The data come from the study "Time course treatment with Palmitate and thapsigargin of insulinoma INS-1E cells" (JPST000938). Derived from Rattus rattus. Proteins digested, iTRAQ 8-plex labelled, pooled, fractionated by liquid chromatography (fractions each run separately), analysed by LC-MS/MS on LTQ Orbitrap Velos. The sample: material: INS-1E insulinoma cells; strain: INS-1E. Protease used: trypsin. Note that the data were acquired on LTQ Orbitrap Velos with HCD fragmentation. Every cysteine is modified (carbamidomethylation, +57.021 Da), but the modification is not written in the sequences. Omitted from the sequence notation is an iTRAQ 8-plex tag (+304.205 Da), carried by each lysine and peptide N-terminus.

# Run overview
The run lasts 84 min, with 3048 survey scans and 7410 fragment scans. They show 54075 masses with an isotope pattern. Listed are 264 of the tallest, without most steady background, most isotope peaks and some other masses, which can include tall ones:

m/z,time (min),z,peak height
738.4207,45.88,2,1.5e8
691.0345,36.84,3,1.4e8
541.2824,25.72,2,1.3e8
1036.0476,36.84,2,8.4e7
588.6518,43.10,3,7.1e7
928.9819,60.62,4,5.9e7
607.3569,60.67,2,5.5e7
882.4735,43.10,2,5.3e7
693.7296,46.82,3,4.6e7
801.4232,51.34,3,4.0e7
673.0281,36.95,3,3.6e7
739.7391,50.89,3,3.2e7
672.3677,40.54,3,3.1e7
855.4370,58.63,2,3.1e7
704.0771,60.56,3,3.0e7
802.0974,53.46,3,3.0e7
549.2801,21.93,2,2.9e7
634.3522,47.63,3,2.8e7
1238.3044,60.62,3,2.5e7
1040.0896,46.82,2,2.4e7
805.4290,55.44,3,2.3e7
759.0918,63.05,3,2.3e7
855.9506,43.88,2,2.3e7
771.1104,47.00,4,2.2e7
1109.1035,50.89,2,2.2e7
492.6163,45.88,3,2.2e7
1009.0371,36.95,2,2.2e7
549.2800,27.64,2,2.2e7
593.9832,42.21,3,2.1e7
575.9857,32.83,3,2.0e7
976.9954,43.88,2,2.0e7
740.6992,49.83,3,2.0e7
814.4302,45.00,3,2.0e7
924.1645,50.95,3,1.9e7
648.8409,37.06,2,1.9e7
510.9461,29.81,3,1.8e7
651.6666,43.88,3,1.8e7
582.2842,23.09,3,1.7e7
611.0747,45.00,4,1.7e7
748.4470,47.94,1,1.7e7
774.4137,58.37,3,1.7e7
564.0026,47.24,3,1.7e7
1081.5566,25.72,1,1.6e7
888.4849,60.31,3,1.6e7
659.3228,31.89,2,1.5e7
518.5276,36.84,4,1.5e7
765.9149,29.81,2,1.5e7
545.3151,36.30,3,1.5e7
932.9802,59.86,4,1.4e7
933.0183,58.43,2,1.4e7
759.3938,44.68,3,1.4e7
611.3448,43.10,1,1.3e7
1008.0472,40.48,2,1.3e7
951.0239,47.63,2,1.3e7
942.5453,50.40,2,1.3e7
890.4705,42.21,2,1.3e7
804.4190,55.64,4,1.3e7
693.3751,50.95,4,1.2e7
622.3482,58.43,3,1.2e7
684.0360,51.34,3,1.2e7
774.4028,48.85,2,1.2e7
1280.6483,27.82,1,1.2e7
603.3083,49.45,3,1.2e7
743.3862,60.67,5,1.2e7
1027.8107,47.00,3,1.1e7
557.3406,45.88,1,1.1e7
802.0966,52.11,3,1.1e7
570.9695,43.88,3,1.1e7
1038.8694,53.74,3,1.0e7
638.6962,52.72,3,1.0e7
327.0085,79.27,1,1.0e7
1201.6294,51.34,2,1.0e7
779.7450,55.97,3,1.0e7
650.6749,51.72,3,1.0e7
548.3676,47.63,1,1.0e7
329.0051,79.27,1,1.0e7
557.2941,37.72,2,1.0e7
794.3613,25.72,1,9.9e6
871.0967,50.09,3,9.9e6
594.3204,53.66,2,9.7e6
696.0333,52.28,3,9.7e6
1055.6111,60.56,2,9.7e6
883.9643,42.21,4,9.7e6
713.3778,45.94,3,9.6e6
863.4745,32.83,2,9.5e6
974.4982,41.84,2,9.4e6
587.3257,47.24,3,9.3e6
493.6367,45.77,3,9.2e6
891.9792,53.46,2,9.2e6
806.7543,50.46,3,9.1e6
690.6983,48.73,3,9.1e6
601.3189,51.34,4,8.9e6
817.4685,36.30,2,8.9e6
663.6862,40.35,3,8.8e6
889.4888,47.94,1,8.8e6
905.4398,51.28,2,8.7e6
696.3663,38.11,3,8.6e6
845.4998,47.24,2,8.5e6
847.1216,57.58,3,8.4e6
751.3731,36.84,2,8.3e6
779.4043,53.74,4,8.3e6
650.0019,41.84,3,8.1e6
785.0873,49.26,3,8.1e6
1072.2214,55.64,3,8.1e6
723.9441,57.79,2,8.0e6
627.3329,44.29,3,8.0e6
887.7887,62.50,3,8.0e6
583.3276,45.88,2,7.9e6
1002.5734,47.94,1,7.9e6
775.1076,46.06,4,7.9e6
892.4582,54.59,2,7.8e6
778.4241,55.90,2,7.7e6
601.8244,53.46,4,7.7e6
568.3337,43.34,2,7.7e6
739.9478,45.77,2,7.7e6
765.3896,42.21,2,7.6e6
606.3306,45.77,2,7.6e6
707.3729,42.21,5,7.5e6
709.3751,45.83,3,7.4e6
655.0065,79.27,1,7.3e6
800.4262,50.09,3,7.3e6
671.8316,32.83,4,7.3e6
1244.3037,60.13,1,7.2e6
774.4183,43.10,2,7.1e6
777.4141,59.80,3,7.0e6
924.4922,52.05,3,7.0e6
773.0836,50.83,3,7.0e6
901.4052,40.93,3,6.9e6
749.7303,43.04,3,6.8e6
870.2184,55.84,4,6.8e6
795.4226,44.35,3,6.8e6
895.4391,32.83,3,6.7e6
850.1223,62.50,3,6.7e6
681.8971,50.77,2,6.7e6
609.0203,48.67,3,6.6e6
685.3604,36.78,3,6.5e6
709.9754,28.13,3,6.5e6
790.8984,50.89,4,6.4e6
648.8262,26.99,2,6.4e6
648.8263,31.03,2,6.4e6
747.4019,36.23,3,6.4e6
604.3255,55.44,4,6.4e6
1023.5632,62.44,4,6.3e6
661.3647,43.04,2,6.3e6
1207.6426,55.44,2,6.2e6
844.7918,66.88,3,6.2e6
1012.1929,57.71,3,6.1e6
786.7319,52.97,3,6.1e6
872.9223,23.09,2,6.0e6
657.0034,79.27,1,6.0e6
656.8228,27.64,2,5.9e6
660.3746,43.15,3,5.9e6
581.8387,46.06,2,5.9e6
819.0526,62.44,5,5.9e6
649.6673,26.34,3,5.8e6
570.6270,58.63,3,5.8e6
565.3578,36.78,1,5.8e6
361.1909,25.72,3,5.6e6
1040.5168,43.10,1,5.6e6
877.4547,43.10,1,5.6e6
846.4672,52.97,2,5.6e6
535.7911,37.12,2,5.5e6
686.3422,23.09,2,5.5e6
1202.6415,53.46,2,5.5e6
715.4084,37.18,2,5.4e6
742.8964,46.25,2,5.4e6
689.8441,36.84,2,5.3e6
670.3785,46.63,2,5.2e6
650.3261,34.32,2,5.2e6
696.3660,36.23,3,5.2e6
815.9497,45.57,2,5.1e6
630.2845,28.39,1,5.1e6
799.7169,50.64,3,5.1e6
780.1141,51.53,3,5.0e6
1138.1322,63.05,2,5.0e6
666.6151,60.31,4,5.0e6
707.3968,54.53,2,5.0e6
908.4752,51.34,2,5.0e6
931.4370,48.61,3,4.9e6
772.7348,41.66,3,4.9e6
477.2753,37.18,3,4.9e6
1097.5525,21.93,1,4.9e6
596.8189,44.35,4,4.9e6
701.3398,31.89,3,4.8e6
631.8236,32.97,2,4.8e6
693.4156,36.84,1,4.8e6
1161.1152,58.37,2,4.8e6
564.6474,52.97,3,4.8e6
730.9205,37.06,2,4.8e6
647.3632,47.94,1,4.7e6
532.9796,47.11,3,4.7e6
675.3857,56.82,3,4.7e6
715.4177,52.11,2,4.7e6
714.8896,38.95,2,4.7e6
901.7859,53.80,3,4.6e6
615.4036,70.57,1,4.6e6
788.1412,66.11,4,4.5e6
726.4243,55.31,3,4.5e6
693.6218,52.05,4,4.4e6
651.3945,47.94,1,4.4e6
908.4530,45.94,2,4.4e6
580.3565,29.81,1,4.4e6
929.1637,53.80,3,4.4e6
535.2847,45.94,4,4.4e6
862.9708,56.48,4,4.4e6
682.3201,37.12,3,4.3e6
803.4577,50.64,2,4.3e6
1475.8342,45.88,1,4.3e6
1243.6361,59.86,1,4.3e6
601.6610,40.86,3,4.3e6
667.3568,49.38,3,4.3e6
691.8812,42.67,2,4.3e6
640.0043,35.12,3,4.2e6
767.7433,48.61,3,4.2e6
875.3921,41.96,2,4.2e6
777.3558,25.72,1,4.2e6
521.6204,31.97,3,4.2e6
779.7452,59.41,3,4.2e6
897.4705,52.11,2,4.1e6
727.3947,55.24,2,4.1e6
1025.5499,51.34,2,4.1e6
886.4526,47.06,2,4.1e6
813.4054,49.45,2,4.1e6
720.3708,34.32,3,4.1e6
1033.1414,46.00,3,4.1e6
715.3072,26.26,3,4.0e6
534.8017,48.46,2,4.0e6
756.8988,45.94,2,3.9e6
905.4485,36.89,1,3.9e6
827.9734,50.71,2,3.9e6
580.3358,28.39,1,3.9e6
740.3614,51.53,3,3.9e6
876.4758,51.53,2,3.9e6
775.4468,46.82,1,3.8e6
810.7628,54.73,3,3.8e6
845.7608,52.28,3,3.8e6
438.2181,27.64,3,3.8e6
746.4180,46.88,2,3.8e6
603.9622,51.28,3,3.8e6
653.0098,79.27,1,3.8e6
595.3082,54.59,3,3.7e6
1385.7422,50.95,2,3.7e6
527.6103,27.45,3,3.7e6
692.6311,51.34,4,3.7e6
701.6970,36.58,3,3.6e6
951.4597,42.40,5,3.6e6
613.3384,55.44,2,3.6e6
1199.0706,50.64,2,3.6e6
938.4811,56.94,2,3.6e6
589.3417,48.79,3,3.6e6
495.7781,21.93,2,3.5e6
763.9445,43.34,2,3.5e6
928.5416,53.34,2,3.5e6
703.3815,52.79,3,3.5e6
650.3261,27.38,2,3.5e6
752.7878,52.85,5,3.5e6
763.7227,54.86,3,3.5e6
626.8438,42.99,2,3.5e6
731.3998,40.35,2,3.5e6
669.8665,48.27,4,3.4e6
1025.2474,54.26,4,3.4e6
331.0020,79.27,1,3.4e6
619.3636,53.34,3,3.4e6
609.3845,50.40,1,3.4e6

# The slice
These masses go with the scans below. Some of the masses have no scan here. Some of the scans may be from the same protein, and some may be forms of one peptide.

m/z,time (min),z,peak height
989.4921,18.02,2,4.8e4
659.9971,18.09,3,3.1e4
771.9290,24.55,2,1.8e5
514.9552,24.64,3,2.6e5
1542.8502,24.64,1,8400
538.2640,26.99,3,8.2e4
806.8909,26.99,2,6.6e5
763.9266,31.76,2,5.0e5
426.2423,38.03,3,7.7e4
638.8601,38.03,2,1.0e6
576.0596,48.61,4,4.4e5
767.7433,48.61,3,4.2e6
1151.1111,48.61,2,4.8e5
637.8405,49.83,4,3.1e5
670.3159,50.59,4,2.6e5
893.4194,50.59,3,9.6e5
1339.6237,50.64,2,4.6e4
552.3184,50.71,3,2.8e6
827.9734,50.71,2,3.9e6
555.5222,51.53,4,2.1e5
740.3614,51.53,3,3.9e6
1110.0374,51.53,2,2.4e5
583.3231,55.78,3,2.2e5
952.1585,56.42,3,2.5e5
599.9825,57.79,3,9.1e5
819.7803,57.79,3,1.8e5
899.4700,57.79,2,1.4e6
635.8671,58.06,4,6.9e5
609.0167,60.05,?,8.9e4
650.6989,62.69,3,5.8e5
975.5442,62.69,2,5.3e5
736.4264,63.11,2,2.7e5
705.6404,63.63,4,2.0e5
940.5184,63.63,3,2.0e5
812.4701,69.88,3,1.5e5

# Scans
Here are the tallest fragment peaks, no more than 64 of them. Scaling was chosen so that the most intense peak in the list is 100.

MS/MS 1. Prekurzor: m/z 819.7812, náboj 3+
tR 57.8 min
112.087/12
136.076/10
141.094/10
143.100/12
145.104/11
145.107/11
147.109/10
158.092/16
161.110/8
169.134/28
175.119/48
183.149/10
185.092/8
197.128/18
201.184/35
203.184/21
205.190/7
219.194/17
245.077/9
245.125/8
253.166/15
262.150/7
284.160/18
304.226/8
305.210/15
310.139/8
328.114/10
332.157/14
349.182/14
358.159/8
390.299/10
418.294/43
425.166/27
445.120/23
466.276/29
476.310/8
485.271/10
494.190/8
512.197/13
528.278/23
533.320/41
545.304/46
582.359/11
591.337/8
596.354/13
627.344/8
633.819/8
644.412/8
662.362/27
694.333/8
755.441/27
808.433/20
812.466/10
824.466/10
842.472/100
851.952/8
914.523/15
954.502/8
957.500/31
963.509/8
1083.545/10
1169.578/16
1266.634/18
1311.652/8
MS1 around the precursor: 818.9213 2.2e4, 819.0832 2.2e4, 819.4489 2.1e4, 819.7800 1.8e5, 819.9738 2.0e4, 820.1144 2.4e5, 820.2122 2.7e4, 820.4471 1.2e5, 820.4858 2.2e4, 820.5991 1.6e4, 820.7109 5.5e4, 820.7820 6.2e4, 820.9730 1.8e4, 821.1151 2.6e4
Suggested sequence: IDELRLFPPDDSPLPVSSR (confidence 0.99)
From: Serine and arginine rich splicing factor 11 (Srsf11, A0ABK0LAC0, Rattus norvegicus)
Fragment ions: 112.087 (imm R-NH3) | 158.092 (y1-NH3) | 169.134 (internal PV-CO) | 175.119 (y1) | 185.092 (internal SP) | 197.128 (internal PV) | 245.077 (internal DE) | 245.125 (y2-NH3) | 262.150 (y2) | 284.160 (internal PVS) | 305.210 (cleaved tag) | 310.139 (internal PPD) | 328.114 (internal PDD) | 332.157 (y3-NH3) | 349.182 (y3) | 358.159 (internal DEL) | 390.299 (a1) | 418.294 (b1) | 425.166 (internal PPDD) | 466.276 (b5 2+) | 512.197 (internal PPDDS) | 528.278 (y5-NH3) | 533.320 (b2) | 545.304 (y5) | 596.354 (b7 2+) | 633.819 (y12 2+) | 662.362 (b3) | 755.441 (y7) | 808.433 (b11 2+) | 824.466 (y8-H2O) | 842.472 (y8) | 851.952 (b12 2+) | 914.523 (b5-NH3) | 954.502 (y17-NH3 2+) | 957.500 (y9) | 1169.578 (y11) | 1266.634 (y12)

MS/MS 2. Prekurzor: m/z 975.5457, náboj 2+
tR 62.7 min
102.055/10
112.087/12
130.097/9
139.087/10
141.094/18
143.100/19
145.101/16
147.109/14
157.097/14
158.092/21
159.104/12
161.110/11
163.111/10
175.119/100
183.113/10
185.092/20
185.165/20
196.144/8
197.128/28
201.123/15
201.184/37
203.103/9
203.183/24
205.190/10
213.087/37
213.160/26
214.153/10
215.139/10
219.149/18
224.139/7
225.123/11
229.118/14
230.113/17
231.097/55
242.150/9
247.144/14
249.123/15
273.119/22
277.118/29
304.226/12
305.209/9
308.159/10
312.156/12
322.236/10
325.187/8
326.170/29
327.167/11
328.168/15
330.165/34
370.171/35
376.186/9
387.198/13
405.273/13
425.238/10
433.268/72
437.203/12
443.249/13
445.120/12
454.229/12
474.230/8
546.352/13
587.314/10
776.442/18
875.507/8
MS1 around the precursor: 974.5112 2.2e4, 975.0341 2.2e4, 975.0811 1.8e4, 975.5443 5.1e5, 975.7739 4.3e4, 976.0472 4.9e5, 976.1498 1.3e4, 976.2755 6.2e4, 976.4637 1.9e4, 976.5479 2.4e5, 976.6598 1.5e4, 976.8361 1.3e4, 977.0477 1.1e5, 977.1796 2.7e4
Suggested sequence: QLTEVLVFELSPDR (confidence 0.99)
From: Exocyst complex component 8 (Exoc8, O54924, Rattus norvegicus)
Fragment ions: 102.055 (imm E) | 112.087 (imm R-NH3) | 158.092 (y1-NH3) | 175.119 (y1) | 273.119 (y2-NH3) | 305.209 (cleaved tag) | 312.156 (internal TEV-H2O) | 330.165 (internal TEV) | 370.171 (y3-NH3) | 376.186 (internal VFE) | 387.198 (y3) | 405.273 (a1) | 433.268 (b1) | 443.249 (internal LTEV) | 474.230 (y4) | 546.352 (b2) | 587.314 (y5) | 776.442 (b4) | 875.507 (b5)

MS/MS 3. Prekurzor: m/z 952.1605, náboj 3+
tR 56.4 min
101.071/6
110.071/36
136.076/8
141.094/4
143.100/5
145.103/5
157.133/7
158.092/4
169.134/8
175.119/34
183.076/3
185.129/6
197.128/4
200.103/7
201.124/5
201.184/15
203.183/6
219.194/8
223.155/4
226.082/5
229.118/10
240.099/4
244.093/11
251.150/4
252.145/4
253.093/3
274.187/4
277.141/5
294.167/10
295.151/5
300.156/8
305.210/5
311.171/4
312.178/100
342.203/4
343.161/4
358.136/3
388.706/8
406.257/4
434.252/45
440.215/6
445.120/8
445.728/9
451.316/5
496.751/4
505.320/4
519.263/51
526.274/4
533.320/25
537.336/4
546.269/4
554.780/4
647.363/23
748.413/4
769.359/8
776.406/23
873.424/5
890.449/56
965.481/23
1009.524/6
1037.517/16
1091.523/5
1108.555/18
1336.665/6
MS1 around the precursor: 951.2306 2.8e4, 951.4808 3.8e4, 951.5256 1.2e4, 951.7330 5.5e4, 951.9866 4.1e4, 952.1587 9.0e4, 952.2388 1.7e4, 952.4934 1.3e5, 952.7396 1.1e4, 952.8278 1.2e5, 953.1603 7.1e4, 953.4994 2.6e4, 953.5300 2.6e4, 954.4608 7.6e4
Suggested sequence: EVNENFAIDLIAQQPVNEVDHR (confidence 0.99)
From: NADH dehydrogenase [ubiquinone] iron-sulfur protein 6, mitochondrial (Ndufs6, M0RAX2, Rattus norvegicus)
Fragment ions: 101.071 (imm Q) | 110.071 (imm H) | 157.133 (internal AI-CO) | 158.092 (y1-NH3) | 169.134 (internal PV-CO) | 175.119 (y1) | 185.129 (internal AI) | 197.128 (internal PV) | 200.103 (internal AQ) | 201.124 (internal ID-CO) | 226.082 (internal NE-H2O) | 229.118 (internal ID) | 244.093 (internal NE) | 253.093 (internal DH) | 294.167 (y2-H2O) | 295.151 (y2-NH3) | 300.156 (internal AID) | 305.210 (cleaved tag) | 311.171 (internal PVN) | 312.178 (y2) | 342.203 (internal IDL) | 343.161 (internal VNE) | 358.136 (internal NEN) | 406.257 (a1) | 434.252 (b1) | 440.215 (internal PVNE) | 505.320 (a2) | 526.274 (y4) | 533.320 (b2) | 647.363 (b3) | 748.413 (a4) | 769.359 (y6) | 776.406 (b4) | 873.424 (b5-NH3) | 890.449 (b5) | 965.481 (y8) | 1009.524 (a6) | 1037.517 (b6) | 1091.523 (b7-NH3) | 1108.555 (b7) | 1336.665 (b9)

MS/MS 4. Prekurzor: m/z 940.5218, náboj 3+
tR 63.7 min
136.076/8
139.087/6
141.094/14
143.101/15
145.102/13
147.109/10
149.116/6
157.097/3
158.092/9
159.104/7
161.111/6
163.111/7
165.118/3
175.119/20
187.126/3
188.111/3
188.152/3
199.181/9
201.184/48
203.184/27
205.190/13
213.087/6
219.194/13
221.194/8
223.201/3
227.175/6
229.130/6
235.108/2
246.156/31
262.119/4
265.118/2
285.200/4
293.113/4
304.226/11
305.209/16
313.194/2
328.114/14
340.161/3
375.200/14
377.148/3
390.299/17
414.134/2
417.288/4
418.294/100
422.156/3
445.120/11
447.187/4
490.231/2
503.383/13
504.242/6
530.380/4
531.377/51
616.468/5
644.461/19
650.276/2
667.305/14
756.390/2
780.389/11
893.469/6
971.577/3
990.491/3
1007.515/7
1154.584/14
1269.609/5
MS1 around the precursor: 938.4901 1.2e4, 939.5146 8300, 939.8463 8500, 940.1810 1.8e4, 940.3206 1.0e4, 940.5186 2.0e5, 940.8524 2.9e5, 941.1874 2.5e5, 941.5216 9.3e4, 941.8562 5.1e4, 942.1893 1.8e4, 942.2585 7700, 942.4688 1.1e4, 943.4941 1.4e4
Suggested sequence: LLLPDDFKDFNLLYEEAR (confidence 0.99)
From: Kctd15 protein (Kctd15, B5DF44, Rattus norvegicus)
Fragment ions: 136.076 (imm Y) | 158.092 (y1-NH3) | 175.119 (y1) | 199.181 (internal LL-CO) | 213.087 (internal PD) | 227.175 (internal LL) | 229.130 (y2-NH3) | 246.156 (y2) | 262.119 (internal FN) | 265.118 (internal YE-CO) | 293.113 (internal YE) | 305.209 (cleaved tag) | 328.114 (internal PDD) | 375.200 (y3) | 377.148 (internal DFN) | 390.299 (a1) | 418.294 (b1) | 422.156 (internal YEE) | 490.231 (internal DFNL) | 503.383 (a2) | 504.242 (y4) | 531.377 (b2) | 616.468 (a3) | 644.461 (b3) | 650.276 (y5-NH3) | 667.305 (y5) | 780.389 (y6) | 893.469 (y7) | 971.577 (b6) | 990.491 (y8-NH3) | 1007.515 (y8) | 1154.584 (y9) | 1269.609 (y10)

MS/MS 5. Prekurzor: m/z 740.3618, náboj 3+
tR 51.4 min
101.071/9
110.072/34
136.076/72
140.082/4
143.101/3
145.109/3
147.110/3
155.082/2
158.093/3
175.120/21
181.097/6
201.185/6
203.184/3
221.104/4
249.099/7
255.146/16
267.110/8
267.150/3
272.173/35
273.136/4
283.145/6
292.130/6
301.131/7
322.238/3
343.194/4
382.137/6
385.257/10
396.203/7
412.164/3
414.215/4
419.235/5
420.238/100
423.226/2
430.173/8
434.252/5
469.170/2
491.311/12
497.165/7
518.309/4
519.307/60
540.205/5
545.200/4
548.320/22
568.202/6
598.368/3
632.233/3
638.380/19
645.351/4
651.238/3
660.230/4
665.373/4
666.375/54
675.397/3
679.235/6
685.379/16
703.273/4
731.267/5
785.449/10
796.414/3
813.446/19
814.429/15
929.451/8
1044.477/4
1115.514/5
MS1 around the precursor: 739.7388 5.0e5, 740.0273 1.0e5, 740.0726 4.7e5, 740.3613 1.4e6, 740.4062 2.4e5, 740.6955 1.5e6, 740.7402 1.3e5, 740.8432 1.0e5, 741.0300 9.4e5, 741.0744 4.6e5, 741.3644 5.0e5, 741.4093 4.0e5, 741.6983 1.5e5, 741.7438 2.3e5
Suggested sequence: DVFFYQADDEHYIPR (confidence 0.99)
From: Tubulin gamma-1 chain (Tubg1, P83888, Rattus norvegicus)
Fragment ions: 101.071 (imm Q) | 110.072 (imm H) | 136.076 (imm Y) | 158.093 (y1-NH3) | 175.120 (y1) | 249.099 (internal EH-H2O) | 255.146 (y2-NH3) | 267.110 (internal EH) | 272.173 (y2) | 273.136 (internal HY-CO) | 292.130 (internal YQ) | 301.131 (internal HY) | 343.194 (y5 2+) | 382.137 (internal DEH) | 385.257 (y3) | 412.164 (internal EHY-H2O) | 414.215 (internal HYI) | 420.238 (b1) | 430.173 (internal EHY) | 491.311 (a2) | 497.165 (internal DDEH) | 519.307 (b2) | 545.200 (internal DEHY) | 548.320 (y4) | 638.380 (a3) | 666.375 (b3) | 685.379 (y5) | 785.449 (a4) | 796.414 (y6-H2O) | 813.446 (b4) | 814.429 (y6) | 929.451 (y7) | 1044.477 (y8) | 1115.514 (y9)

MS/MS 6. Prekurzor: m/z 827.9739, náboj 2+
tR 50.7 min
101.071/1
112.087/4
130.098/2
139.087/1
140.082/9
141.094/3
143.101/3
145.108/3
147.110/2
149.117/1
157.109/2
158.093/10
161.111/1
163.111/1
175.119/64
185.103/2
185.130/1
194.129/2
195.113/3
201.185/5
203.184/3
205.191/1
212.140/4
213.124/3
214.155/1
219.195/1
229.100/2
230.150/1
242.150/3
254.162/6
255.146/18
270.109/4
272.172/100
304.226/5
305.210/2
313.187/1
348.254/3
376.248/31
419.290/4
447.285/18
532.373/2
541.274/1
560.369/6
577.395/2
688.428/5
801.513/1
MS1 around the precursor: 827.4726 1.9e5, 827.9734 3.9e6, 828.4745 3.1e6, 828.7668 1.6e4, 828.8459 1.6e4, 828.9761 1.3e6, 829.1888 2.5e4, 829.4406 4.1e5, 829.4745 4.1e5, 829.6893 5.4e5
Suggested sequence: AALQLVVDPGDPR (confidence 0.99)
From: non-specific serine/threonine protein kinase (Pak4, F7FL63, Rattus norvegicus)
Fragment ions: 101.071 (imm Q) | 112.087 (imm R-NH3) | 157.109 (y1-H2O) | 158.093 (y1-NH3) | 175.119 (y1) | 185.130 (internal AL) | 214.155 (internal LQ-CO) | 242.150 (internal LQ) | 254.162 (y2-H2O) | 255.146 (y2-NH3) | 270.109 (internal DPG) | 272.172 (y2) | 305.210 (cleaved tag) | 313.187 (internal ALQ) | 348.254 (a1) | 376.248 (b1) | 419.290 (a2) | 447.285 (b2) | 532.373 (a3) | 541.274 (y5) | 560.369 (b3) | 688.428 (b4) | 801.513 (b5)

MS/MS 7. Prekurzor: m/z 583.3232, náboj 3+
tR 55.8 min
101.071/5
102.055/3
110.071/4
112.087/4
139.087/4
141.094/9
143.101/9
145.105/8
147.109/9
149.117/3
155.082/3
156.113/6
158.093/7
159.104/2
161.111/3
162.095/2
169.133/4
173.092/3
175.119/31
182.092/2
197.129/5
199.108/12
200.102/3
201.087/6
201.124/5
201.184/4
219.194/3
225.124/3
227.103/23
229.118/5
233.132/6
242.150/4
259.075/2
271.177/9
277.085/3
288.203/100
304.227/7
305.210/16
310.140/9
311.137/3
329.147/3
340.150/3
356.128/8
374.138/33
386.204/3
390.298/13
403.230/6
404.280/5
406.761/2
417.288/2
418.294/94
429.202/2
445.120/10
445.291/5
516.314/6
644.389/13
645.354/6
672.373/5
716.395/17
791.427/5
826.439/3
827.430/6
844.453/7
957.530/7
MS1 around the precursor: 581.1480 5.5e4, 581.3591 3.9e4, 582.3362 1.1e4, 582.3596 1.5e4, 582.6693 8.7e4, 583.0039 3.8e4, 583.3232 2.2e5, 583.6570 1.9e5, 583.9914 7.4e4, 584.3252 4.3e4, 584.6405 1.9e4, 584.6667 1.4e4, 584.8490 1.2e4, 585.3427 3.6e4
Suggested sequence: IPEM[+15.9949]LQAEIDLR (confidence 0.99)
From: Rho guanine nucleotide exchange factor 11 (Arhgef11, F1LQS9, Rattus norvegicus)
Fragment ions: 101.071 (imm Q) | 102.055 (imm E) | 112.087 (imm R-NH3) | 158.093 (y1-NH3) | 173.092 (internal AE-CO) | 175.119 (y1) | 199.108 (internal PE-CO) | 200.102 (internal QA) | 201.087 (internal AE) | 201.124 (internal ID-CO) | 227.103 (internal PE) | 229.118 (internal ID) | 242.150 (internal LQ) | 259.075 (internal EM[+15.9949]-H2O) | 271.177 (y2-NH3) | 277.085 (internal EM[+15.9949]) | 288.203 (y2) | 305.210 (cleaved tag) | 311.137 (internal QAE-H2O) | 329.147 (internal QAE) | 356.128 (internal PEM[+15.9949]-H2O) | 374.138 (internal PEM[+15.9949]) | 386.204 (y3-NH3) | 390.298 (a1) | 403.230 (y3) | 418.294 (b1) | 429.202 (internal AEID) | 516.314 (y4) | 644.389 (b3) | 645.354 (y5) | 716.395 (y6) | 791.427 (b4) | 826.439 (y7-H2O) | 827.430 (y7-NH3) | 844.453 (y7) | 957.530 (y8)

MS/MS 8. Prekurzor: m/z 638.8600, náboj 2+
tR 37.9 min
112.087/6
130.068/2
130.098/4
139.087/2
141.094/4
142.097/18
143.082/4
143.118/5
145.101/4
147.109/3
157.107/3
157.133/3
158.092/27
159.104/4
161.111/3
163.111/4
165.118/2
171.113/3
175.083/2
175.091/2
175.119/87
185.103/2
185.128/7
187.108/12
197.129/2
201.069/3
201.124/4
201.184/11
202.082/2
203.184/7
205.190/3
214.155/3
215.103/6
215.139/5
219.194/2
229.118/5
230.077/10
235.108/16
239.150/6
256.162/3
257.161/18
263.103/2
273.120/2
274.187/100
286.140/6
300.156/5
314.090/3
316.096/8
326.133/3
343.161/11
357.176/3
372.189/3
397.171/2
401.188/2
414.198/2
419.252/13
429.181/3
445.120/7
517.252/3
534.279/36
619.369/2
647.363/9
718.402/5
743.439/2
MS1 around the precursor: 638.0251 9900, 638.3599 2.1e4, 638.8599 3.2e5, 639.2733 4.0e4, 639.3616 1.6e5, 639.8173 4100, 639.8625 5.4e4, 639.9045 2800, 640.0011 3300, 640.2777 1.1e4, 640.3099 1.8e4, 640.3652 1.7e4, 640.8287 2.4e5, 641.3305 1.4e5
Suggested sequence: NDLAAVDVR (confidence 0.99)
From: Nucleolin (Ncl, P13383, Rattus norvegicus)
Fragment ions: 112.087 (imm R-NH3) | 143.082 (internal AA) | 143.118 (internal AV-CO) | 157.107 (y1-H2O) | 157.133 (internal LA-CO) | 158.092 (y1-NH3) | 171.113 (internal AV) | 175.119 (y1) | 185.128 (internal LA) | 187.108 (internal VD-CO) | 201.124 (internal DL-CO) | 215.103 (internal VD) | 229.118 (internal DL) | 256.162 (internal LAA) | 257.161 (y2-NH3) | 274.187 (y2) | 286.140 (internal AVD) | 300.156 (internal DLA) | 357.176 (internal AAVD) | 372.189 (y3-NH3) | 419.252 (b1) | 517.252 (b2-NH3) | 534.279 (b2) | 619.369 (a3) | 647.363 (b3) | 718.402 (b4) | 743.439 (y7)

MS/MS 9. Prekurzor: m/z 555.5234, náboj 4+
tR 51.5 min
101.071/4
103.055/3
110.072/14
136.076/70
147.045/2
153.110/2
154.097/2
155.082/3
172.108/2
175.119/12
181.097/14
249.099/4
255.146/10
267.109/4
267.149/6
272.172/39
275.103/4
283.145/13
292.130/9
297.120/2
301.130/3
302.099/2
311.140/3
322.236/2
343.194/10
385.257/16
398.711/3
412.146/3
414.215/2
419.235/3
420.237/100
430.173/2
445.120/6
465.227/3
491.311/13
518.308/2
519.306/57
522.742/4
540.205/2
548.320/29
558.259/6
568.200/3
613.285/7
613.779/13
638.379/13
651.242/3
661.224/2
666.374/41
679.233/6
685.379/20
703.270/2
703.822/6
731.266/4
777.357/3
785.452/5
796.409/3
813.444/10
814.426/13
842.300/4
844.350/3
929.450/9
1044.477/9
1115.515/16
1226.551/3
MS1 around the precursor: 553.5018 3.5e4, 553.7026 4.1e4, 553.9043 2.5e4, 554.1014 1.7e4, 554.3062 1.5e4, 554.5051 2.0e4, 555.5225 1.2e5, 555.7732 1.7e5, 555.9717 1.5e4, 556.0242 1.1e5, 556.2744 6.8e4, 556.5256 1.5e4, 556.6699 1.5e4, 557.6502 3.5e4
Same neutral mass as scan 5, in a different charge state and at about the same time. Shared peaks include scan 5's y3, y4, y5, y5 2+, y6, y7, y8 and y9.
Suggested sequence: DVFFYQADDEHYIPR (confidence 0.99)
From: Tubulin gamma-1 chain (Tubg1, P83888, Rattus norvegicus)
Fragment ions: 101.071 (imm Q) | 110.072 (imm H) | 136.076 (imm Y) | 175.119 (y1) | 249.099 (internal EH-H2O) | 255.146 (y2-NH3) | 267.109 (internal EH) | 272.172 (y2) | 283.145 (internal FY-CO) | 292.130 (internal YQ) | 301.130 (internal HY) | 302.099 (internal ADD) | 311.140 (internal FY) | 343.194 (y5 2+) | 385.257 (y3) | 398.711 (y6-H2O 2+) | 414.215 (internal HYI) | 420.237 (b1) | 430.173 (internal EHY) | 465.227 (y7 2+) | 491.311 (a2) | 519.306 (b2) | 522.742 (y8 2+) | 548.320 (y4) | 558.259 (y9 2+) | 613.285 (y10-H2O 2+) | 613.779 (y10-NH3 2+) | 638.379 (a3) | 666.374 (b3) | 685.379 (y5) | 703.822 (y11 2+) | 777.357 (y12 2+) | 785.452 (a4) | 796.409 (y6-H2O) | 813.444 (b4) | 814.426 (y6) | 929.450 (y7) | 1044.477 (y8) | 1115.515 (y9) | 1226.551 (y10-NH3)

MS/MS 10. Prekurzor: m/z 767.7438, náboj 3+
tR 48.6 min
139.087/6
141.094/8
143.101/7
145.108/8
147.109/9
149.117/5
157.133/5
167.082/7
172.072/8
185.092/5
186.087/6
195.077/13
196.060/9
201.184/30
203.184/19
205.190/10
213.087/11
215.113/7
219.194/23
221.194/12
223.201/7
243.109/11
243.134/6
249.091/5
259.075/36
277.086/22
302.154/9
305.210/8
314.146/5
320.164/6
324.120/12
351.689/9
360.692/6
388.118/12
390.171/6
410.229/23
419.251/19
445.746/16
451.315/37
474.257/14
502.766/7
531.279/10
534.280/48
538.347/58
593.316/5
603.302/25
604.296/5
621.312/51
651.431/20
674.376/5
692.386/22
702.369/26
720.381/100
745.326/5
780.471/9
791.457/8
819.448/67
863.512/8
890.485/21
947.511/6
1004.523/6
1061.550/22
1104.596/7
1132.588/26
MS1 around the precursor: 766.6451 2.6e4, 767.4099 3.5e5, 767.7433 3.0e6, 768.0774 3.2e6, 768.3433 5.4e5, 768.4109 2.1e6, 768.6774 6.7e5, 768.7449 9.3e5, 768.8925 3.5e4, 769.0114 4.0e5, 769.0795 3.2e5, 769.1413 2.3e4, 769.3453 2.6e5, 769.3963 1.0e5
Suggested sequence: NDSVVAGGGAIEM[+15.9949]ELSK (confidence 0.99)
From: T-complex protein 1 subunit eta (Cct7, A0A8I6AR12, Rattus norvegicus)
Fragment ions: 172.072 (internal GGG) | 186.087 (internal AGG) | 243.109 (internal AGGG) | 243.134 (internal IE) | 249.091 (internal EM[+15.9949]-CO) | 259.075 (internal EM[+15.9949]-H2O) | 277.086 (internal EM[+15.9949]) | 305.210 (cleaved tag) | 390.171 (internal IEM[+15.9949]) | 419.251 (b1) | 451.315 (y1) | 534.280 (b2) | 538.347 (y2) | 593.316 (a3) | 603.302 (b3-H2O) | 604.296 (b3-H2O iso1) | 621.312 (b3) | 651.431 (y3) | 692.386 (a4) | 702.369 (b4-H2O) | 720.381 (b4) | 780.471 (y4) | 791.457 (a5) | 819.448 (b5) | 863.512 (y5-CH4SO) | 890.485 (b6) | 947.511 (b7) | 1004.523 (b8) | 1061.550 (b9) | 1104.596 (a10) | 1132.588 (b10)

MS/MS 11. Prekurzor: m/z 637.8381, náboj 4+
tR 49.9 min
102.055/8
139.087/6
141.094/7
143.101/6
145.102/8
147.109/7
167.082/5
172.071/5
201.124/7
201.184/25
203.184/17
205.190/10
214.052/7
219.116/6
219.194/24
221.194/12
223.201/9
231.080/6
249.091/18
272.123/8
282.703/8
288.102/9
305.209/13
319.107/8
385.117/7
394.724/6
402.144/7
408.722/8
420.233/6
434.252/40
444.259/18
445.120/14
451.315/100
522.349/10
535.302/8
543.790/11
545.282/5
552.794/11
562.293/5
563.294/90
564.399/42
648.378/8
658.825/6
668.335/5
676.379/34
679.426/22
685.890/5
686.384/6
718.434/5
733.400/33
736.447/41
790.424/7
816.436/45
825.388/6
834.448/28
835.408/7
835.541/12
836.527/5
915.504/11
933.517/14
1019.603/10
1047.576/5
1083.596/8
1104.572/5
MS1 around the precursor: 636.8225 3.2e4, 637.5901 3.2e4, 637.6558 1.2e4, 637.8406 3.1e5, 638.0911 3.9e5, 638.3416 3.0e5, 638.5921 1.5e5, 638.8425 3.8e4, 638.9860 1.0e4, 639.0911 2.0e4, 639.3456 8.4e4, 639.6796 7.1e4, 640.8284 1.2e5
Suggested sequence: EELGTVNGM[+15.9949]TITM[+15.9949]VGDLK (confidence 0.99)
From: Multifunctional protein CAD (Cad, A0A8I5ZMM2, Rattus norvegicus)
Fragment ions: 102.055 (imm E) | 172.071 (internal NG) | 201.124 (internal TV) | 231.080 (internal M[+15.9949]T-H2O) | 249.091 (internal M[+15.9949]T) | 272.123 (internal VGD) | 282.703 (y2 2+) | 305.209 (cleaved tag) | 319.107 (internal NGM[+15.9949]) | 434.252 (b1) | 451.315 (y1) | 535.302 (a2) | 545.282 (b2-H2O) | 563.294 (b2) | 564.399 (y2) | 648.378 (a3) | 676.379 (b3) | 679.426 (y3) | 718.434 (y4-H2O) | 733.400 (b4) | 736.447 (y4) | 816.436 (b5-H2O) | 834.448 (b5) | 915.504 (b6-H2O) | 933.517 (b6) | 1019.603 (y7-CH4SO) | 1083.596 (y7) | 1104.572 (b8)

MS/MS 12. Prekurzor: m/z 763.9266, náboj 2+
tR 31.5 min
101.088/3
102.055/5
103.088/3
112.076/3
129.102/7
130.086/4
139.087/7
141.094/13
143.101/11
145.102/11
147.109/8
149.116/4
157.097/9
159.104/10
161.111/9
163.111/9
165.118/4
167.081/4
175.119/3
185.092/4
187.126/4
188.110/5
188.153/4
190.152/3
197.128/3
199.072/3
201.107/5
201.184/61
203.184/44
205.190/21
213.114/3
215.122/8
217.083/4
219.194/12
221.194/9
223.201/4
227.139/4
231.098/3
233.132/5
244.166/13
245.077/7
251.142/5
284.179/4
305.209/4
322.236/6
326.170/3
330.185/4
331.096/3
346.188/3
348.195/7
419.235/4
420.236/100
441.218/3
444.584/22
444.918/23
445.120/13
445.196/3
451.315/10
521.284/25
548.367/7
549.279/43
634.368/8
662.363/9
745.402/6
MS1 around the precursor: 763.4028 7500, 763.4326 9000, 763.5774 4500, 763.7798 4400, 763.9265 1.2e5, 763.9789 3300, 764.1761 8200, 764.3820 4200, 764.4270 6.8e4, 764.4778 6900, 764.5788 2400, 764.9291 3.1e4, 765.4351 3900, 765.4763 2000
Suggested sequence: DELTESPK (confidence 0.99)
From: SERPINE1 mRNA-binding protein 1 (Serbp1, Q6AXS5, Rattus norvegicus)
Fragment ions: 102.055 (imm E) | 305.209 (cleaved tag) | 420.236 (b1) | 451.315 (y1) | 521.284 (a2) | 548.367 (y2) | 549.279 (b2) | 634.368 (a3) | 662.363 (b3) | 745.402 (b4-H2O)

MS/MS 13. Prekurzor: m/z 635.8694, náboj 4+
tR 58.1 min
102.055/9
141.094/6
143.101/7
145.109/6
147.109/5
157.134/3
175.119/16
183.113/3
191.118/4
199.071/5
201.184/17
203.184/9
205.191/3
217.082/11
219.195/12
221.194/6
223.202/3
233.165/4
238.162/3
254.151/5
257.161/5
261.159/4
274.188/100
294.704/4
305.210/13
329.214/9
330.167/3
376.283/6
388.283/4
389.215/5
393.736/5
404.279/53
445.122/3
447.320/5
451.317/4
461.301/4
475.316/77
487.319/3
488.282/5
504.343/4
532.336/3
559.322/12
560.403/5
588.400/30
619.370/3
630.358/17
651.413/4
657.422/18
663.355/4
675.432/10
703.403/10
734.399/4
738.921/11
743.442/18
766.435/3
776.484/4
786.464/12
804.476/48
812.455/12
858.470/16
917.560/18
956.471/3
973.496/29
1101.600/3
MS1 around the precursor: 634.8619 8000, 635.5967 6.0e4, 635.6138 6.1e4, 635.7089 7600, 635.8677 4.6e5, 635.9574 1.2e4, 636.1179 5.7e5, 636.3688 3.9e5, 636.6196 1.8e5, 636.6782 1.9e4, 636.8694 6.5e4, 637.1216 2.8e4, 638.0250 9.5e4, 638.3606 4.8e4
Relative to scan 8, this peptide measures about 1263.74 Da heavier. The peaks in common include that scan's y1, y2 and y7.
Suggested sequence: VAISELFAKN[+0.9840]DLAAVDVR (confidence 0.99)
From: Nucleolin (Ncl, P13383, Rattus norvegicus)
Fragment ions: 102.055 (imm E) | 175.119 (y1) | 199.071 (internal SE-H2O) | 217.082 (internal SE) | 233.165 (internal LF-CO) | 257.161 (y2-NH3) | 261.159 (internal LF) | 274.188 (y2) | 305.210 (cleaved tag) | 330.167 (internal ISE) | 376.283 (a1) | 389.215 (y3) | 404.279 (b1) | 447.320 (a2) | 475.316 (b2) | 488.282 (y4) | 504.343 (internal AK) | 559.322 (y5) | 560.403 (a3) | 588.400 (b3) | 619.370 (internal AKN[+0.9840]) | 630.358 (y6) | 651.413 (internal FAK) | 657.422 (b4-H2O) | 663.355 (internal KN[+0.9840]D) | 675.432 (b4) | 703.403 (y10 2+) | 734.399 (internal AKN[+0.9840]D) | 738.921 (y11 2+) | 743.442 (y7) | 766.435 (internal FAKN[+0.9840]) | 776.484 (a5) | 786.464 (b5-H2O) | 804.476 (b5) | 812.455 (y12 2+) | 858.470 (y8) | 917.560 (b6) | 956.471 (y9-NH3) | 973.496 (y9)

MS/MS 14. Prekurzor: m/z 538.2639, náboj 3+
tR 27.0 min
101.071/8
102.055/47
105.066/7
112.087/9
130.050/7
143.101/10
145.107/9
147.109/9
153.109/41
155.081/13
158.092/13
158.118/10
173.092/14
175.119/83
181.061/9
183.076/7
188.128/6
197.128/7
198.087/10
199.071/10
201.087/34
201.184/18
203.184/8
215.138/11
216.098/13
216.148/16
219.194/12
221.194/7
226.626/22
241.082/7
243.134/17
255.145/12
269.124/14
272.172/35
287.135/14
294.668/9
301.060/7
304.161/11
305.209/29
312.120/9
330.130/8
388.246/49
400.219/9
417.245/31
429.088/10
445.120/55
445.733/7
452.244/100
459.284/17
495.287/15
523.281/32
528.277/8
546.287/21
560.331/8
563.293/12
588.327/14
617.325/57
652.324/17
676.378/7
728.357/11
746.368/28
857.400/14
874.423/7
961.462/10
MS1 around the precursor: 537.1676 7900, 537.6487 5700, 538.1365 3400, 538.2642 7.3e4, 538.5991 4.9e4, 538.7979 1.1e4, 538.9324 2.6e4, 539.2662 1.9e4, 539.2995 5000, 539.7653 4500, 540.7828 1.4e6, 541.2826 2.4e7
Suggested sequence: M[+15.9949]AESQEAELER (confidence 0.99)
From: A-kinase anchoring protein 9 (Akap9, A0A0G2K548, Rattus norvegicus)
Fragment ions: 101.071 (imm Q) | 102.055 (imm E) | 112.087 (imm R-NH3) | 158.092 (y1-NH3) | 173.092 (internal AE-CO) | 175.119 (y1) | 183.076 (internal AE-H2O) | 198.087 (internal SQ-H2O) | 201.087 (internal AE) | 215.138 (internal EL-CO) | 216.098 (internal SQ) | 243.134 (internal EL) | 287.135 (y2-NH3) | 304.161 (y2) | 305.209 (cleaved tag) | 312.120 (internal EAE-H2O) | 330.130 (internal EAE) | 400.219 (y3-NH3) | 417.245 (y3) | 452.244 (b1) | 459.284 (b2-CH4SO) | 495.287 (a2) | 523.281 (b2) | 528.277 (y4-H2O) | 546.287 (y4) | 588.327 (b3-CH4SO) | 617.325 (y5) | 652.324 (b3) | 728.357 (y6-H2O) | 746.368 (y6) | 857.400 (y7-NH3) | 874.423 (y7) | 961.462 (y8)

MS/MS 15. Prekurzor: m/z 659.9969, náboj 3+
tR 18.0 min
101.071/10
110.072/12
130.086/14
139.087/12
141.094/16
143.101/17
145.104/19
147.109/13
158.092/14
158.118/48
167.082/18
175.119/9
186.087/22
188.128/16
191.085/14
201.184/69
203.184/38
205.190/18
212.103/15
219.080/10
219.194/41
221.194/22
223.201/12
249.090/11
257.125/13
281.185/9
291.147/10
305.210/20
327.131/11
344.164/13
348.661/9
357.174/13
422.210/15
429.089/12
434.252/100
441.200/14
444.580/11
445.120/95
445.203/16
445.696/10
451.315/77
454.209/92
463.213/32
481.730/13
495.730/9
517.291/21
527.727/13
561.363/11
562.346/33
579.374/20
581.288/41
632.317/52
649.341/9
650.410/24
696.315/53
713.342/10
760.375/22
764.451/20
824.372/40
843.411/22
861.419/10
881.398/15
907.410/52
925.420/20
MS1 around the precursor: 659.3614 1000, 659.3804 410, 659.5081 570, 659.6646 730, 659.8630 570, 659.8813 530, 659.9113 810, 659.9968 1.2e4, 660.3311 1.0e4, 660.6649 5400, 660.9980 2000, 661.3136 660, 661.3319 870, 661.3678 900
Suggested sequence: EM[+15.9949]DQTM[+15.9949]AANAQK (confidence 0.99)
From: UMP-CMP kinase (Cmpk1, Q4KM73, Rattus norvegicus)
Fragment ions: 101.071 (imm Q) | 257.125 (internal AAN) | 305.210 (cleaved tag) | 434.252 (b1) | 451.315 (y1) | 517.291 (b2-CH4SO) | 561.363 (y2-H2O) | 562.346 (y2-NH3) | 579.374 (y2) | 581.288 (b2) | 632.317 (b3-CH4SO) | 650.410 (y3) | 696.315 (b3) | 760.375 (b4-CH4SO) | 764.451 (y4) | 824.372 (b4) | 861.419 (b5-CH4SO) | 907.410 (b5-H2O) | 925.420 (b5)

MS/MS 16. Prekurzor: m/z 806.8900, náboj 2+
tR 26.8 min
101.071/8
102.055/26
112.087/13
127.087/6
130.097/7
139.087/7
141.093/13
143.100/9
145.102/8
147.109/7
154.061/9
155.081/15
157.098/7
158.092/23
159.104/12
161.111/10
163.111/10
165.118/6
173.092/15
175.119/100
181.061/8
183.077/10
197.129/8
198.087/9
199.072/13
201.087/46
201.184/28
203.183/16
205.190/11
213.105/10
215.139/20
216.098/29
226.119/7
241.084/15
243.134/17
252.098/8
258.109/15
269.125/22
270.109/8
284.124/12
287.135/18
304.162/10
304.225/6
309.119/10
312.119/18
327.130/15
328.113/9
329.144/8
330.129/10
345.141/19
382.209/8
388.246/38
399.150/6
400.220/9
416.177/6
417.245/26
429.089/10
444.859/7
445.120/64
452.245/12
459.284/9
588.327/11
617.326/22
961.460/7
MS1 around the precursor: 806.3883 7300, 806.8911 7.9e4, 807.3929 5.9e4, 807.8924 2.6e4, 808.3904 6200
Same neutral mass as scan 14, in a different charge state and at about the same time. Shared peaks include that scan's b1, y1, y2, y3, y5 and y8.
Suggested sequence: M[+15.9949]AESQEAELER (confidence 0.99)
From: A-kinase anchoring protein 9 (Akap9, A0A0G2K548, Rattus norvegicus)
Fragment ions: 101.071 (imm Q) | 102.055 (imm E) | 112.087 (imm R-NH3) | 158.092 (y1-NH3) | 175.119 (y1) | 287.135 (y2-NH3) | 304.162 (y2) | 312.119 (internal EAE-H2O) | 327.130 (internal ESQ-H2O) | 329.144 (internal QEA) | 330.129 (internal EAE) | 345.141 (internal ESQ) | 400.220 (y3-NH3) | 416.177 (internal AESQ) | 417.245 (y3) | 452.245 (b1) | 459.284 (b2-CH4SO) | 588.327 (b3-CH4SO) | 617.326 (y5) | 961.460 (y8)

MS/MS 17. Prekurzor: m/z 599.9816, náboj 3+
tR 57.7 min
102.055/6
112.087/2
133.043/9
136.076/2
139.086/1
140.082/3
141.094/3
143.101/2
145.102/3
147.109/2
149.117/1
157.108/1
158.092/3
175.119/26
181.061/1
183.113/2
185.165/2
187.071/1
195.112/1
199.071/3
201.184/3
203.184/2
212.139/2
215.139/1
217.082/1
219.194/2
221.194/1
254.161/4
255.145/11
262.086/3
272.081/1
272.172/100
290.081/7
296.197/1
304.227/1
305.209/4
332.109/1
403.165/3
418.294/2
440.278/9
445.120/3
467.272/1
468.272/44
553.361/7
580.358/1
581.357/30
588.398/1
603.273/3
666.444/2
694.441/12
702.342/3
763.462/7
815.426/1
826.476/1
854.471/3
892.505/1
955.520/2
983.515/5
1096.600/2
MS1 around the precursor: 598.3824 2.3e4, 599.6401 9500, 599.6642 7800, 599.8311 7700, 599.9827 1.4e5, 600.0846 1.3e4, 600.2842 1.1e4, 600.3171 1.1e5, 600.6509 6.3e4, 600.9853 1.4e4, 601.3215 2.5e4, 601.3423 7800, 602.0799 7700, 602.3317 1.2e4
Suggested sequence: YLLCELVSEDPR (confidence 0.99)
From: Ribonuclease P/MRP protein subunit POP5 (Pop5, A6J1W1, Rattus norvegicus)
Fragment ions: 102.055 (imm E) | 112.087 (imm R-NH3) | 133.043 (imm C(cam)) | 136.076 (imm Y) | 157.108 (y1-H2O) | 158.092 (y1-NH3) | 175.119 (y1) | 199.071 (internal SE-H2O) | 217.082 (internal SE) | 254.161 (y2-H2O) | 255.145 (y2-NH3) | 262.086 (internal CE-CO) | 272.172 (y2) | 290.081 (internal CE) | 305.209 (cleaved tag) | 332.109 (internal SED) | 403.165 (internal LCE) | 440.278 (a1) | 468.272 (b1) | 553.361 (a2) | 581.357 (b2) | 603.273 (y5) | 666.444 (a3) | 694.441 (b3) | 702.342 (y6) | 815.426 (y7) | 826.476 (a4) | 854.471 (b4) | 955.520 (a5) | 983.515 (b5) | 1096.600 (b6)

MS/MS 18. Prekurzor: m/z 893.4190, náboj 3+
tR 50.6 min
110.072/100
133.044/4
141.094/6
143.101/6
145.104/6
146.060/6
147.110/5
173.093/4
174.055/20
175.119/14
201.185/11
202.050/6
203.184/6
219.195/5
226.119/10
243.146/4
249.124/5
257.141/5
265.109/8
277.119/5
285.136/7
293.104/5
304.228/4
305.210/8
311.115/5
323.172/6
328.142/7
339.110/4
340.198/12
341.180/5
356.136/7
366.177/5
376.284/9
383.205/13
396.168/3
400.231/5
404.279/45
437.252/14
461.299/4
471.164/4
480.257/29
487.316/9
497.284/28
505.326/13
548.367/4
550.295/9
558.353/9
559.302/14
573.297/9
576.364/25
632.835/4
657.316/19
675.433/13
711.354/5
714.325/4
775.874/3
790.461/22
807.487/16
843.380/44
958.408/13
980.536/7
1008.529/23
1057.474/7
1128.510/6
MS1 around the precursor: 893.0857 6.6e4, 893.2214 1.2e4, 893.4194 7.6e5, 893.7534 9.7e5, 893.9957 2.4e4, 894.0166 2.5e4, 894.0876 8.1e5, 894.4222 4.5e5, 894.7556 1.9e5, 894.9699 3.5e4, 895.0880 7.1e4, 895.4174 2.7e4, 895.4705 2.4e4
Suggested sequence: VTAVDW[+31.9898]HFEEAVDGECPPQR (confidence 0.90)
From: Multifunctional protein CAD (Cad, A0A8I5ZMM2, Rattus norvegicus)
Fragment ions: 110.072 (imm H) | 133.044 (imm C(cam)) | 173.093 (internal TA) | 175.119 (y1) | 226.119 (internal PQ) | 249.124 (internal FE-CO) | 257.141 (internal HF-CO) | 277.119 (internal FE) | 285.136 (internal HF) | 305.210 (cleaved tag) | 323.172 (internal PPQ) | 328.142 (internal W[+31.9898]H-CO) | 356.136 (internal W[+31.9898]H) | 376.284 (a1) | 383.205 (y3-NH3) | 400.231 (y3) | 404.279 (b1) | 471.164 (internal DW[+31.9898]H) | 480.257 (y4-NH3) | 487.316 (b2-H2O) | 497.284 (y4) | 505.326 (b2) | 548.367 (a3) | 558.353 (b3-H2O) | 573.297 (b7 2+) | 576.364 (b3) | 657.316 (y5) | 675.433 (b4) | 711.354 (b9 2+) | 775.874 (b10 2+) | 790.461 (b5) | 843.380 (y7) | 958.408 (y8) | 980.536 (a6) | 1008.529 (b6) | 1057.474 (y9) | 1128.510 (y10)

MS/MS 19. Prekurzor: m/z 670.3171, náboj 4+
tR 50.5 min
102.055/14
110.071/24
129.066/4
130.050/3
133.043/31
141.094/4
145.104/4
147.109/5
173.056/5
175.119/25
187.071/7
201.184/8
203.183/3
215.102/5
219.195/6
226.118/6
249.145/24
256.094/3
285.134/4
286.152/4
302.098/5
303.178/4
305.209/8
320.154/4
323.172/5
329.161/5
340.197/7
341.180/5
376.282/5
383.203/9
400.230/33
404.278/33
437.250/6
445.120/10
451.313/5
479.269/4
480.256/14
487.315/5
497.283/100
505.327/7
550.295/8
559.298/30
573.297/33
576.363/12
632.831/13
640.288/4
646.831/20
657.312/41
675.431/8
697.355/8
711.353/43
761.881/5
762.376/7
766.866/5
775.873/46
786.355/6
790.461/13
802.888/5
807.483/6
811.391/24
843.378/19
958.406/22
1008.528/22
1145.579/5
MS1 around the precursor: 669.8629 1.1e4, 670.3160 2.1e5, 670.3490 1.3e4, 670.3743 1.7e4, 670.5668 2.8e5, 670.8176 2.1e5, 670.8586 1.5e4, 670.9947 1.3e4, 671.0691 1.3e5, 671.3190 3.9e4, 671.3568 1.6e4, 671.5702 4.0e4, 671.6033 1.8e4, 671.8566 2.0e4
The same neutral mass as scan 18, at another charge and at about the same time. The peaks in common include scan 18's b9 2+, b10 2+, y1, y3, y4, y5, y7 and y8.
Suggested sequence: VTAVDW[+31.9898]HFEEAVDGECPPQR (confidence 0.90)
From: Multifunctional protein CAD (Cad, A0A8I5ZMM2, Rattus norvegicus)
Fragment ions: 102.055 (imm E) | 110.071 (imm H) | 133.043 (imm C(cam)) | 173.056 (internal DG) | 175.119 (y1) | 187.071 (internal GE) | 215.102 (internal VD) | 226.118 (internal PQ) | 249.145 (y4 2+) | 285.134 (internal HF) | 286.152 (y2-NH3) | 302.098 (internal DGE) | 303.178 (y2) | 305.209 (cleaved tag) | 323.172 (internal PPQ) | 329.161 (y5 2+) | 376.282 (a1) | 383.203 (y3-NH3) | 400.230 (y3) | 404.278 (b1) | 479.269 (y4-H2O) | 480.256 (y4-NH3) | 487.315 (b2-H2O) | 497.283 (y4) | 505.327 (b2) | 573.297 (b7 2+) | 576.363 (b3) | 640.288 (y5-NH3) | 646.831 (b8 2+) | 657.312 (y5) | 675.431 (b4) | 711.353 (b9 2+) | 766.866 (b10-H2O 2+) | 775.873 (b10 2+) | 786.355 (y6) | 790.461 (b5) | 811.391 (b11 2+) | 843.378 (y7) | 958.406 (y8) | 1008.528 (b6) | 1145.579 (b7)

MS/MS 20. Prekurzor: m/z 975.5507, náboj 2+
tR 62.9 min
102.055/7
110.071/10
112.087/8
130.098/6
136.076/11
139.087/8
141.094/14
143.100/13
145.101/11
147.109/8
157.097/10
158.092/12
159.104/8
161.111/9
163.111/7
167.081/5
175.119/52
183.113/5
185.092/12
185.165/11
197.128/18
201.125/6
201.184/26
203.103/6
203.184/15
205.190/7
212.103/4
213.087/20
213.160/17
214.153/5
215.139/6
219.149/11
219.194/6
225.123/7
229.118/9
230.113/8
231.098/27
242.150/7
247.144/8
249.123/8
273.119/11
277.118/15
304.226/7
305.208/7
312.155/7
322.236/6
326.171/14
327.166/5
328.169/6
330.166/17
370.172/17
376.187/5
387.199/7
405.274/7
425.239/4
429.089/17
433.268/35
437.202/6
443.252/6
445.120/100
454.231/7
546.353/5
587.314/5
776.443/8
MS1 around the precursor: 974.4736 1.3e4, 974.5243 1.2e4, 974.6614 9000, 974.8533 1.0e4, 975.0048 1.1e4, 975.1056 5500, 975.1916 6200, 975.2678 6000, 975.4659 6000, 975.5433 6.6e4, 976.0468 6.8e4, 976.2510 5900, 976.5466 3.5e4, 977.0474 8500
The same precursor as scan 2 and at about the same time. The peaks in common include scan 2's b1, b2, b4, y1, y3 and y5.
Suggested sequence: QLTEVLVFELSPDR (confidence 0.90)
From: Exocyst complex component 8 (Exoc8, O54924, Rattus norvegicus)
Fragment ions: 102.055 (imm E) | 112.087 (imm R-NH3) | 158.092 (y1-NH3) | 175.119 (y1) | 273.119 (y2-NH3) | 305.208 (cleaved tag) | 312.155 (internal TEV-H2O) | 330.166 (internal TEV) | 370.172 (y3-NH3) | 376.187 (internal VFE) | 387.199 (y3) | 405.274 (a1) | 433.268 (b1) | 443.252 (internal LTEV) | 546.353 (b2) | 587.314 (y5) | 776.443 (b4)

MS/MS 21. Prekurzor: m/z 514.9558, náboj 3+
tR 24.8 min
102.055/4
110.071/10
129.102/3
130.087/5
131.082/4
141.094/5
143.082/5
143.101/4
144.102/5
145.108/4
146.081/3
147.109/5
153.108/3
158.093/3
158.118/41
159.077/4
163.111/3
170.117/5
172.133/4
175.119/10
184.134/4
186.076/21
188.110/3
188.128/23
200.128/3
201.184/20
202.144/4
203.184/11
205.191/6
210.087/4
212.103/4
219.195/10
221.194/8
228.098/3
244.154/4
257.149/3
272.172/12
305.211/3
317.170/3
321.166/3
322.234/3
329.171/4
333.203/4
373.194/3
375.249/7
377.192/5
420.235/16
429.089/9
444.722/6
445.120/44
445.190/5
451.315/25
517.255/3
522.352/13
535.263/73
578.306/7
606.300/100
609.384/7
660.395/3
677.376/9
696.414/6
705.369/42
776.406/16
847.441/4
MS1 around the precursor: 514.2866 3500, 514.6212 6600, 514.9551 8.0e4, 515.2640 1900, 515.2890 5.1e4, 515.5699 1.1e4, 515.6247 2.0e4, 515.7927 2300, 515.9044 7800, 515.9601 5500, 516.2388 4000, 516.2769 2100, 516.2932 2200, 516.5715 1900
Suggested sequence: DDAVAASSAK (confidence 0.99)
From: Protein diaphanous homolog 1 (Diaph1, F1M775, Rattus norvegicus)
Fragment ions: 131.082 (internal AS-CO) | 143.082 (internal AA) | 159.077 (internal AS) | 305.211 (cleaved tag) | 420.235 (b1) | 451.315 (y1) | 517.255 (b2-H2O) | 522.352 (y2) | 535.263 (b2) | 578.306 (a3) | 606.300 (b3) | 609.384 (y3) | 677.376 (a4) | 696.414 (y4) | 705.369 (b4) | 776.406 (b5) | 847.441 (b6)

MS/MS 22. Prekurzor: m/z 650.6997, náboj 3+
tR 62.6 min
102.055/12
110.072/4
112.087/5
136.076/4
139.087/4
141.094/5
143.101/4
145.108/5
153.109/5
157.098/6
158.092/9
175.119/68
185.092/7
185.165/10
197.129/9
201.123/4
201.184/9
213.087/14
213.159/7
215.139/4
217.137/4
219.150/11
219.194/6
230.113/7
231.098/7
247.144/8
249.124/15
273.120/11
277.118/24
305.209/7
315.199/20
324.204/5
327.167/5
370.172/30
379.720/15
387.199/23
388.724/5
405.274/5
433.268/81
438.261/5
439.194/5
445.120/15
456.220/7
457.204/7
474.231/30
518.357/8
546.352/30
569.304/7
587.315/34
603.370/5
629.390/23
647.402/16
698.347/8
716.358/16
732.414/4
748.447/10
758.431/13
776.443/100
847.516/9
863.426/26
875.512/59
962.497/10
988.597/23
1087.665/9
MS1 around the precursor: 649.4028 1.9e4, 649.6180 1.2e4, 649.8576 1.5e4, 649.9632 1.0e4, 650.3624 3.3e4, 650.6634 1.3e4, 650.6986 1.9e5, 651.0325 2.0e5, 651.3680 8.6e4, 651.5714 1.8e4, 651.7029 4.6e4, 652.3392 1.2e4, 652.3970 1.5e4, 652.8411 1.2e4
The same neutral mass as scan 2, in a different charge state and at about the same time. The peaks in common include that scan's b1, b2, b4, b5, y1, y3, y4 and y5.
Suggested sequence: QLTEVLVFELSPDR (confidence 0.99)
From: Exocyst complex component 8 (Exoc8, O54924, Rattus norvegicus)
Fragment ions: 102.055 (imm E) | 112.087 (imm R-NH3) | 157.098 (internal SP-CO) | 158.092 (y1-NH3) | 175.119 (y1) | 185.092 (internal SP) | 185.165 (internal VL-CO) | 197.129 (internal LT-H2O) | 201.123 (internal LS) | 213.087 (internal PD) | 213.159 (internal VL) | 215.139 (internal LT) | 219.150 (internal VF-CO) | 231.098 (internal TE) | 247.144 (internal VF) | 249.124 (internal FE-CO) | 273.120 (y2-NH3) | 277.118 (internal FE) | 305.209 (cleaved tag) | 370.172 (y3-NH3) | 387.199 (y3) | 405.274 (a1) | 433.268 (b1) | 456.220 (y4-H2O) | 457.204 (y4-NH3) | 474.231 (y4) | 518.357 (a2) | 546.352 (b2) | 569.304 (y5-H2O) | 587.315 (y5) | 629.390 (b3-H2O) | 647.402 (b3) | 698.347 (y6-H2O) | 716.358 (y6) | 748.447 (a4) | 758.431 (b4-H2O) | 776.443 (b4) | 847.516 (a5) | 863.426 (y7) | 875.512 (b5) | 962.497 (y8) | 988.597 (b6) | 1087.665 (b7)

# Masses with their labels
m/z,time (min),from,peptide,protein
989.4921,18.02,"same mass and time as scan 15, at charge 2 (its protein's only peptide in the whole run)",EM[+15.9949]DQTM[+15.9949]AANAQK,Cmpk1 (rests on one peptide)
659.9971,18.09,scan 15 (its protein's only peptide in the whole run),EM[+15.9949]DQTM[+15.9949]AANAQK,Cmpk1 (rests on one peptide)
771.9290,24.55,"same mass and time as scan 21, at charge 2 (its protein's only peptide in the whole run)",DDAVAASSAK,Diaph1 (rests on one peptide)
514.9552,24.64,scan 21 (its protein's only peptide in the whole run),DDAVAASSAK,Diaph1 (rests on one peptide)
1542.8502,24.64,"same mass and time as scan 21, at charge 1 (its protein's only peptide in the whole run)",DDAVAASSAK,Diaph1 (rests on one peptide)
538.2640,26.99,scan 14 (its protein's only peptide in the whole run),M[+15.9949]AESQEAELER,Akap9 (rests on one peptide)
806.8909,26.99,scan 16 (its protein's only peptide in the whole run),M[+15.9949]AESQEAELER,Akap9 (rests on one peptide)
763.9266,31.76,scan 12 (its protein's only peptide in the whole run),DELTESPK,Serbp1 (rests on one peptide)
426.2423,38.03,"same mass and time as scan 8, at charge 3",NDLAAVDVR,Ncl
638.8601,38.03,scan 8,NDLAAVDVR,Ncl
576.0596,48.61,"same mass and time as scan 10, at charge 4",NDSVVAGGGAIEM[+15.9949]ELSK,Cct7
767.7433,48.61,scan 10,NDSVVAGGGAIEM[+15.9949]ELSK,Cct7
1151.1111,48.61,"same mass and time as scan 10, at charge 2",NDSVVAGGGAIEM[+15.9949]ELSK,Cct7
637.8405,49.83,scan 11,EELGTVNGM[+15.9949]TITM[+15.9949]VGDLK,Cad
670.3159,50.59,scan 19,VTAVDW[+31.9898]HFEEAVDGECPPQR,Cad
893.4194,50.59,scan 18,VTAVDW[+31.9898]HFEEAVDGECPPQR,Cad
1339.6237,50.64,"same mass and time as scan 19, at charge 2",VTAVDW[+31.9898]HFEEAVDGECPPQR,Cad
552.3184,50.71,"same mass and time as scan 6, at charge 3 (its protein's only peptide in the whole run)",AALQLVVDPGDPR,Pak4 (rests on one peptide)
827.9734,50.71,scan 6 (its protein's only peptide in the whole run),AALQLVVDPGDPR,Pak4 (rests on one peptide)
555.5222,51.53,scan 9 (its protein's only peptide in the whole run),DVFFYQADDEHYIPR,Tubg1 (rests on one peptide)
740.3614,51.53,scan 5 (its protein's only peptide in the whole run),DVFFYQADDEHYIPR,Tubg1 (rests on one peptide)
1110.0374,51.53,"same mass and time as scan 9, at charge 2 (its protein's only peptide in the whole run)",DVFFYQADDEHYIPR,Tubg1 (rests on one peptide)
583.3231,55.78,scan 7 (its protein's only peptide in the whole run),IPEM[+15.9949]LQAEIDLR,Arhgef11 (rests on one peptide)
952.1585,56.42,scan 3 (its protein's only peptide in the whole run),EVNENFAIDLIAQQPVNEVDHR,Ndufs6 (rests on one peptide)
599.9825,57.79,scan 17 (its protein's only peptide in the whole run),YLLCELVSEDPR,Pop5 (rests on one peptide)
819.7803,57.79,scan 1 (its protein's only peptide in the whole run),IDELRLFPPDDSPLPVSSR,Srsf11 (rests on one peptide)
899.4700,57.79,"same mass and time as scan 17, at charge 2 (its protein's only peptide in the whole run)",YLLCELVSEDPR,Pop5 (rests on one peptide)
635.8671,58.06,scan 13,VAISELFAKN[+0.9840]DLAAVDVR,Ncl
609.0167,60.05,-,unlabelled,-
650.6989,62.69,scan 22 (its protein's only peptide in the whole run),QLTEVLVFELSPDR,Exoc8 (rests on one peptide)
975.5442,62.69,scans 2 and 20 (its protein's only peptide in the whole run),QLTEVLVFELSPDR,Exoc8 (rests on one peptide)
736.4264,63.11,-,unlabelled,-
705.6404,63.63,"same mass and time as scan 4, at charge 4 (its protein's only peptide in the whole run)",LLLPDDFKDFNLLYEEAR,Kctd15 (rests on one peptide)
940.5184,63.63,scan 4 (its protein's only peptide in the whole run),LLLPDDFKDFNLLYEEAR,Kctd15 (rests on one peptide)
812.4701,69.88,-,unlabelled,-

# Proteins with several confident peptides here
- Scans 8 and 13: 2 peptides of Nucleolin (Ncl, P13383, Rattus norvegicus). These scans cover residues 329-346 of its 713 residues.
- Scans 11, 18 and 19: 2 peptides of Multifunctional protein CAD (Cad, A0A8I5ZMM2, Rattus norvegicus). These scans cover residues 1438-1457 and 2161-2178 of its 2321 residues.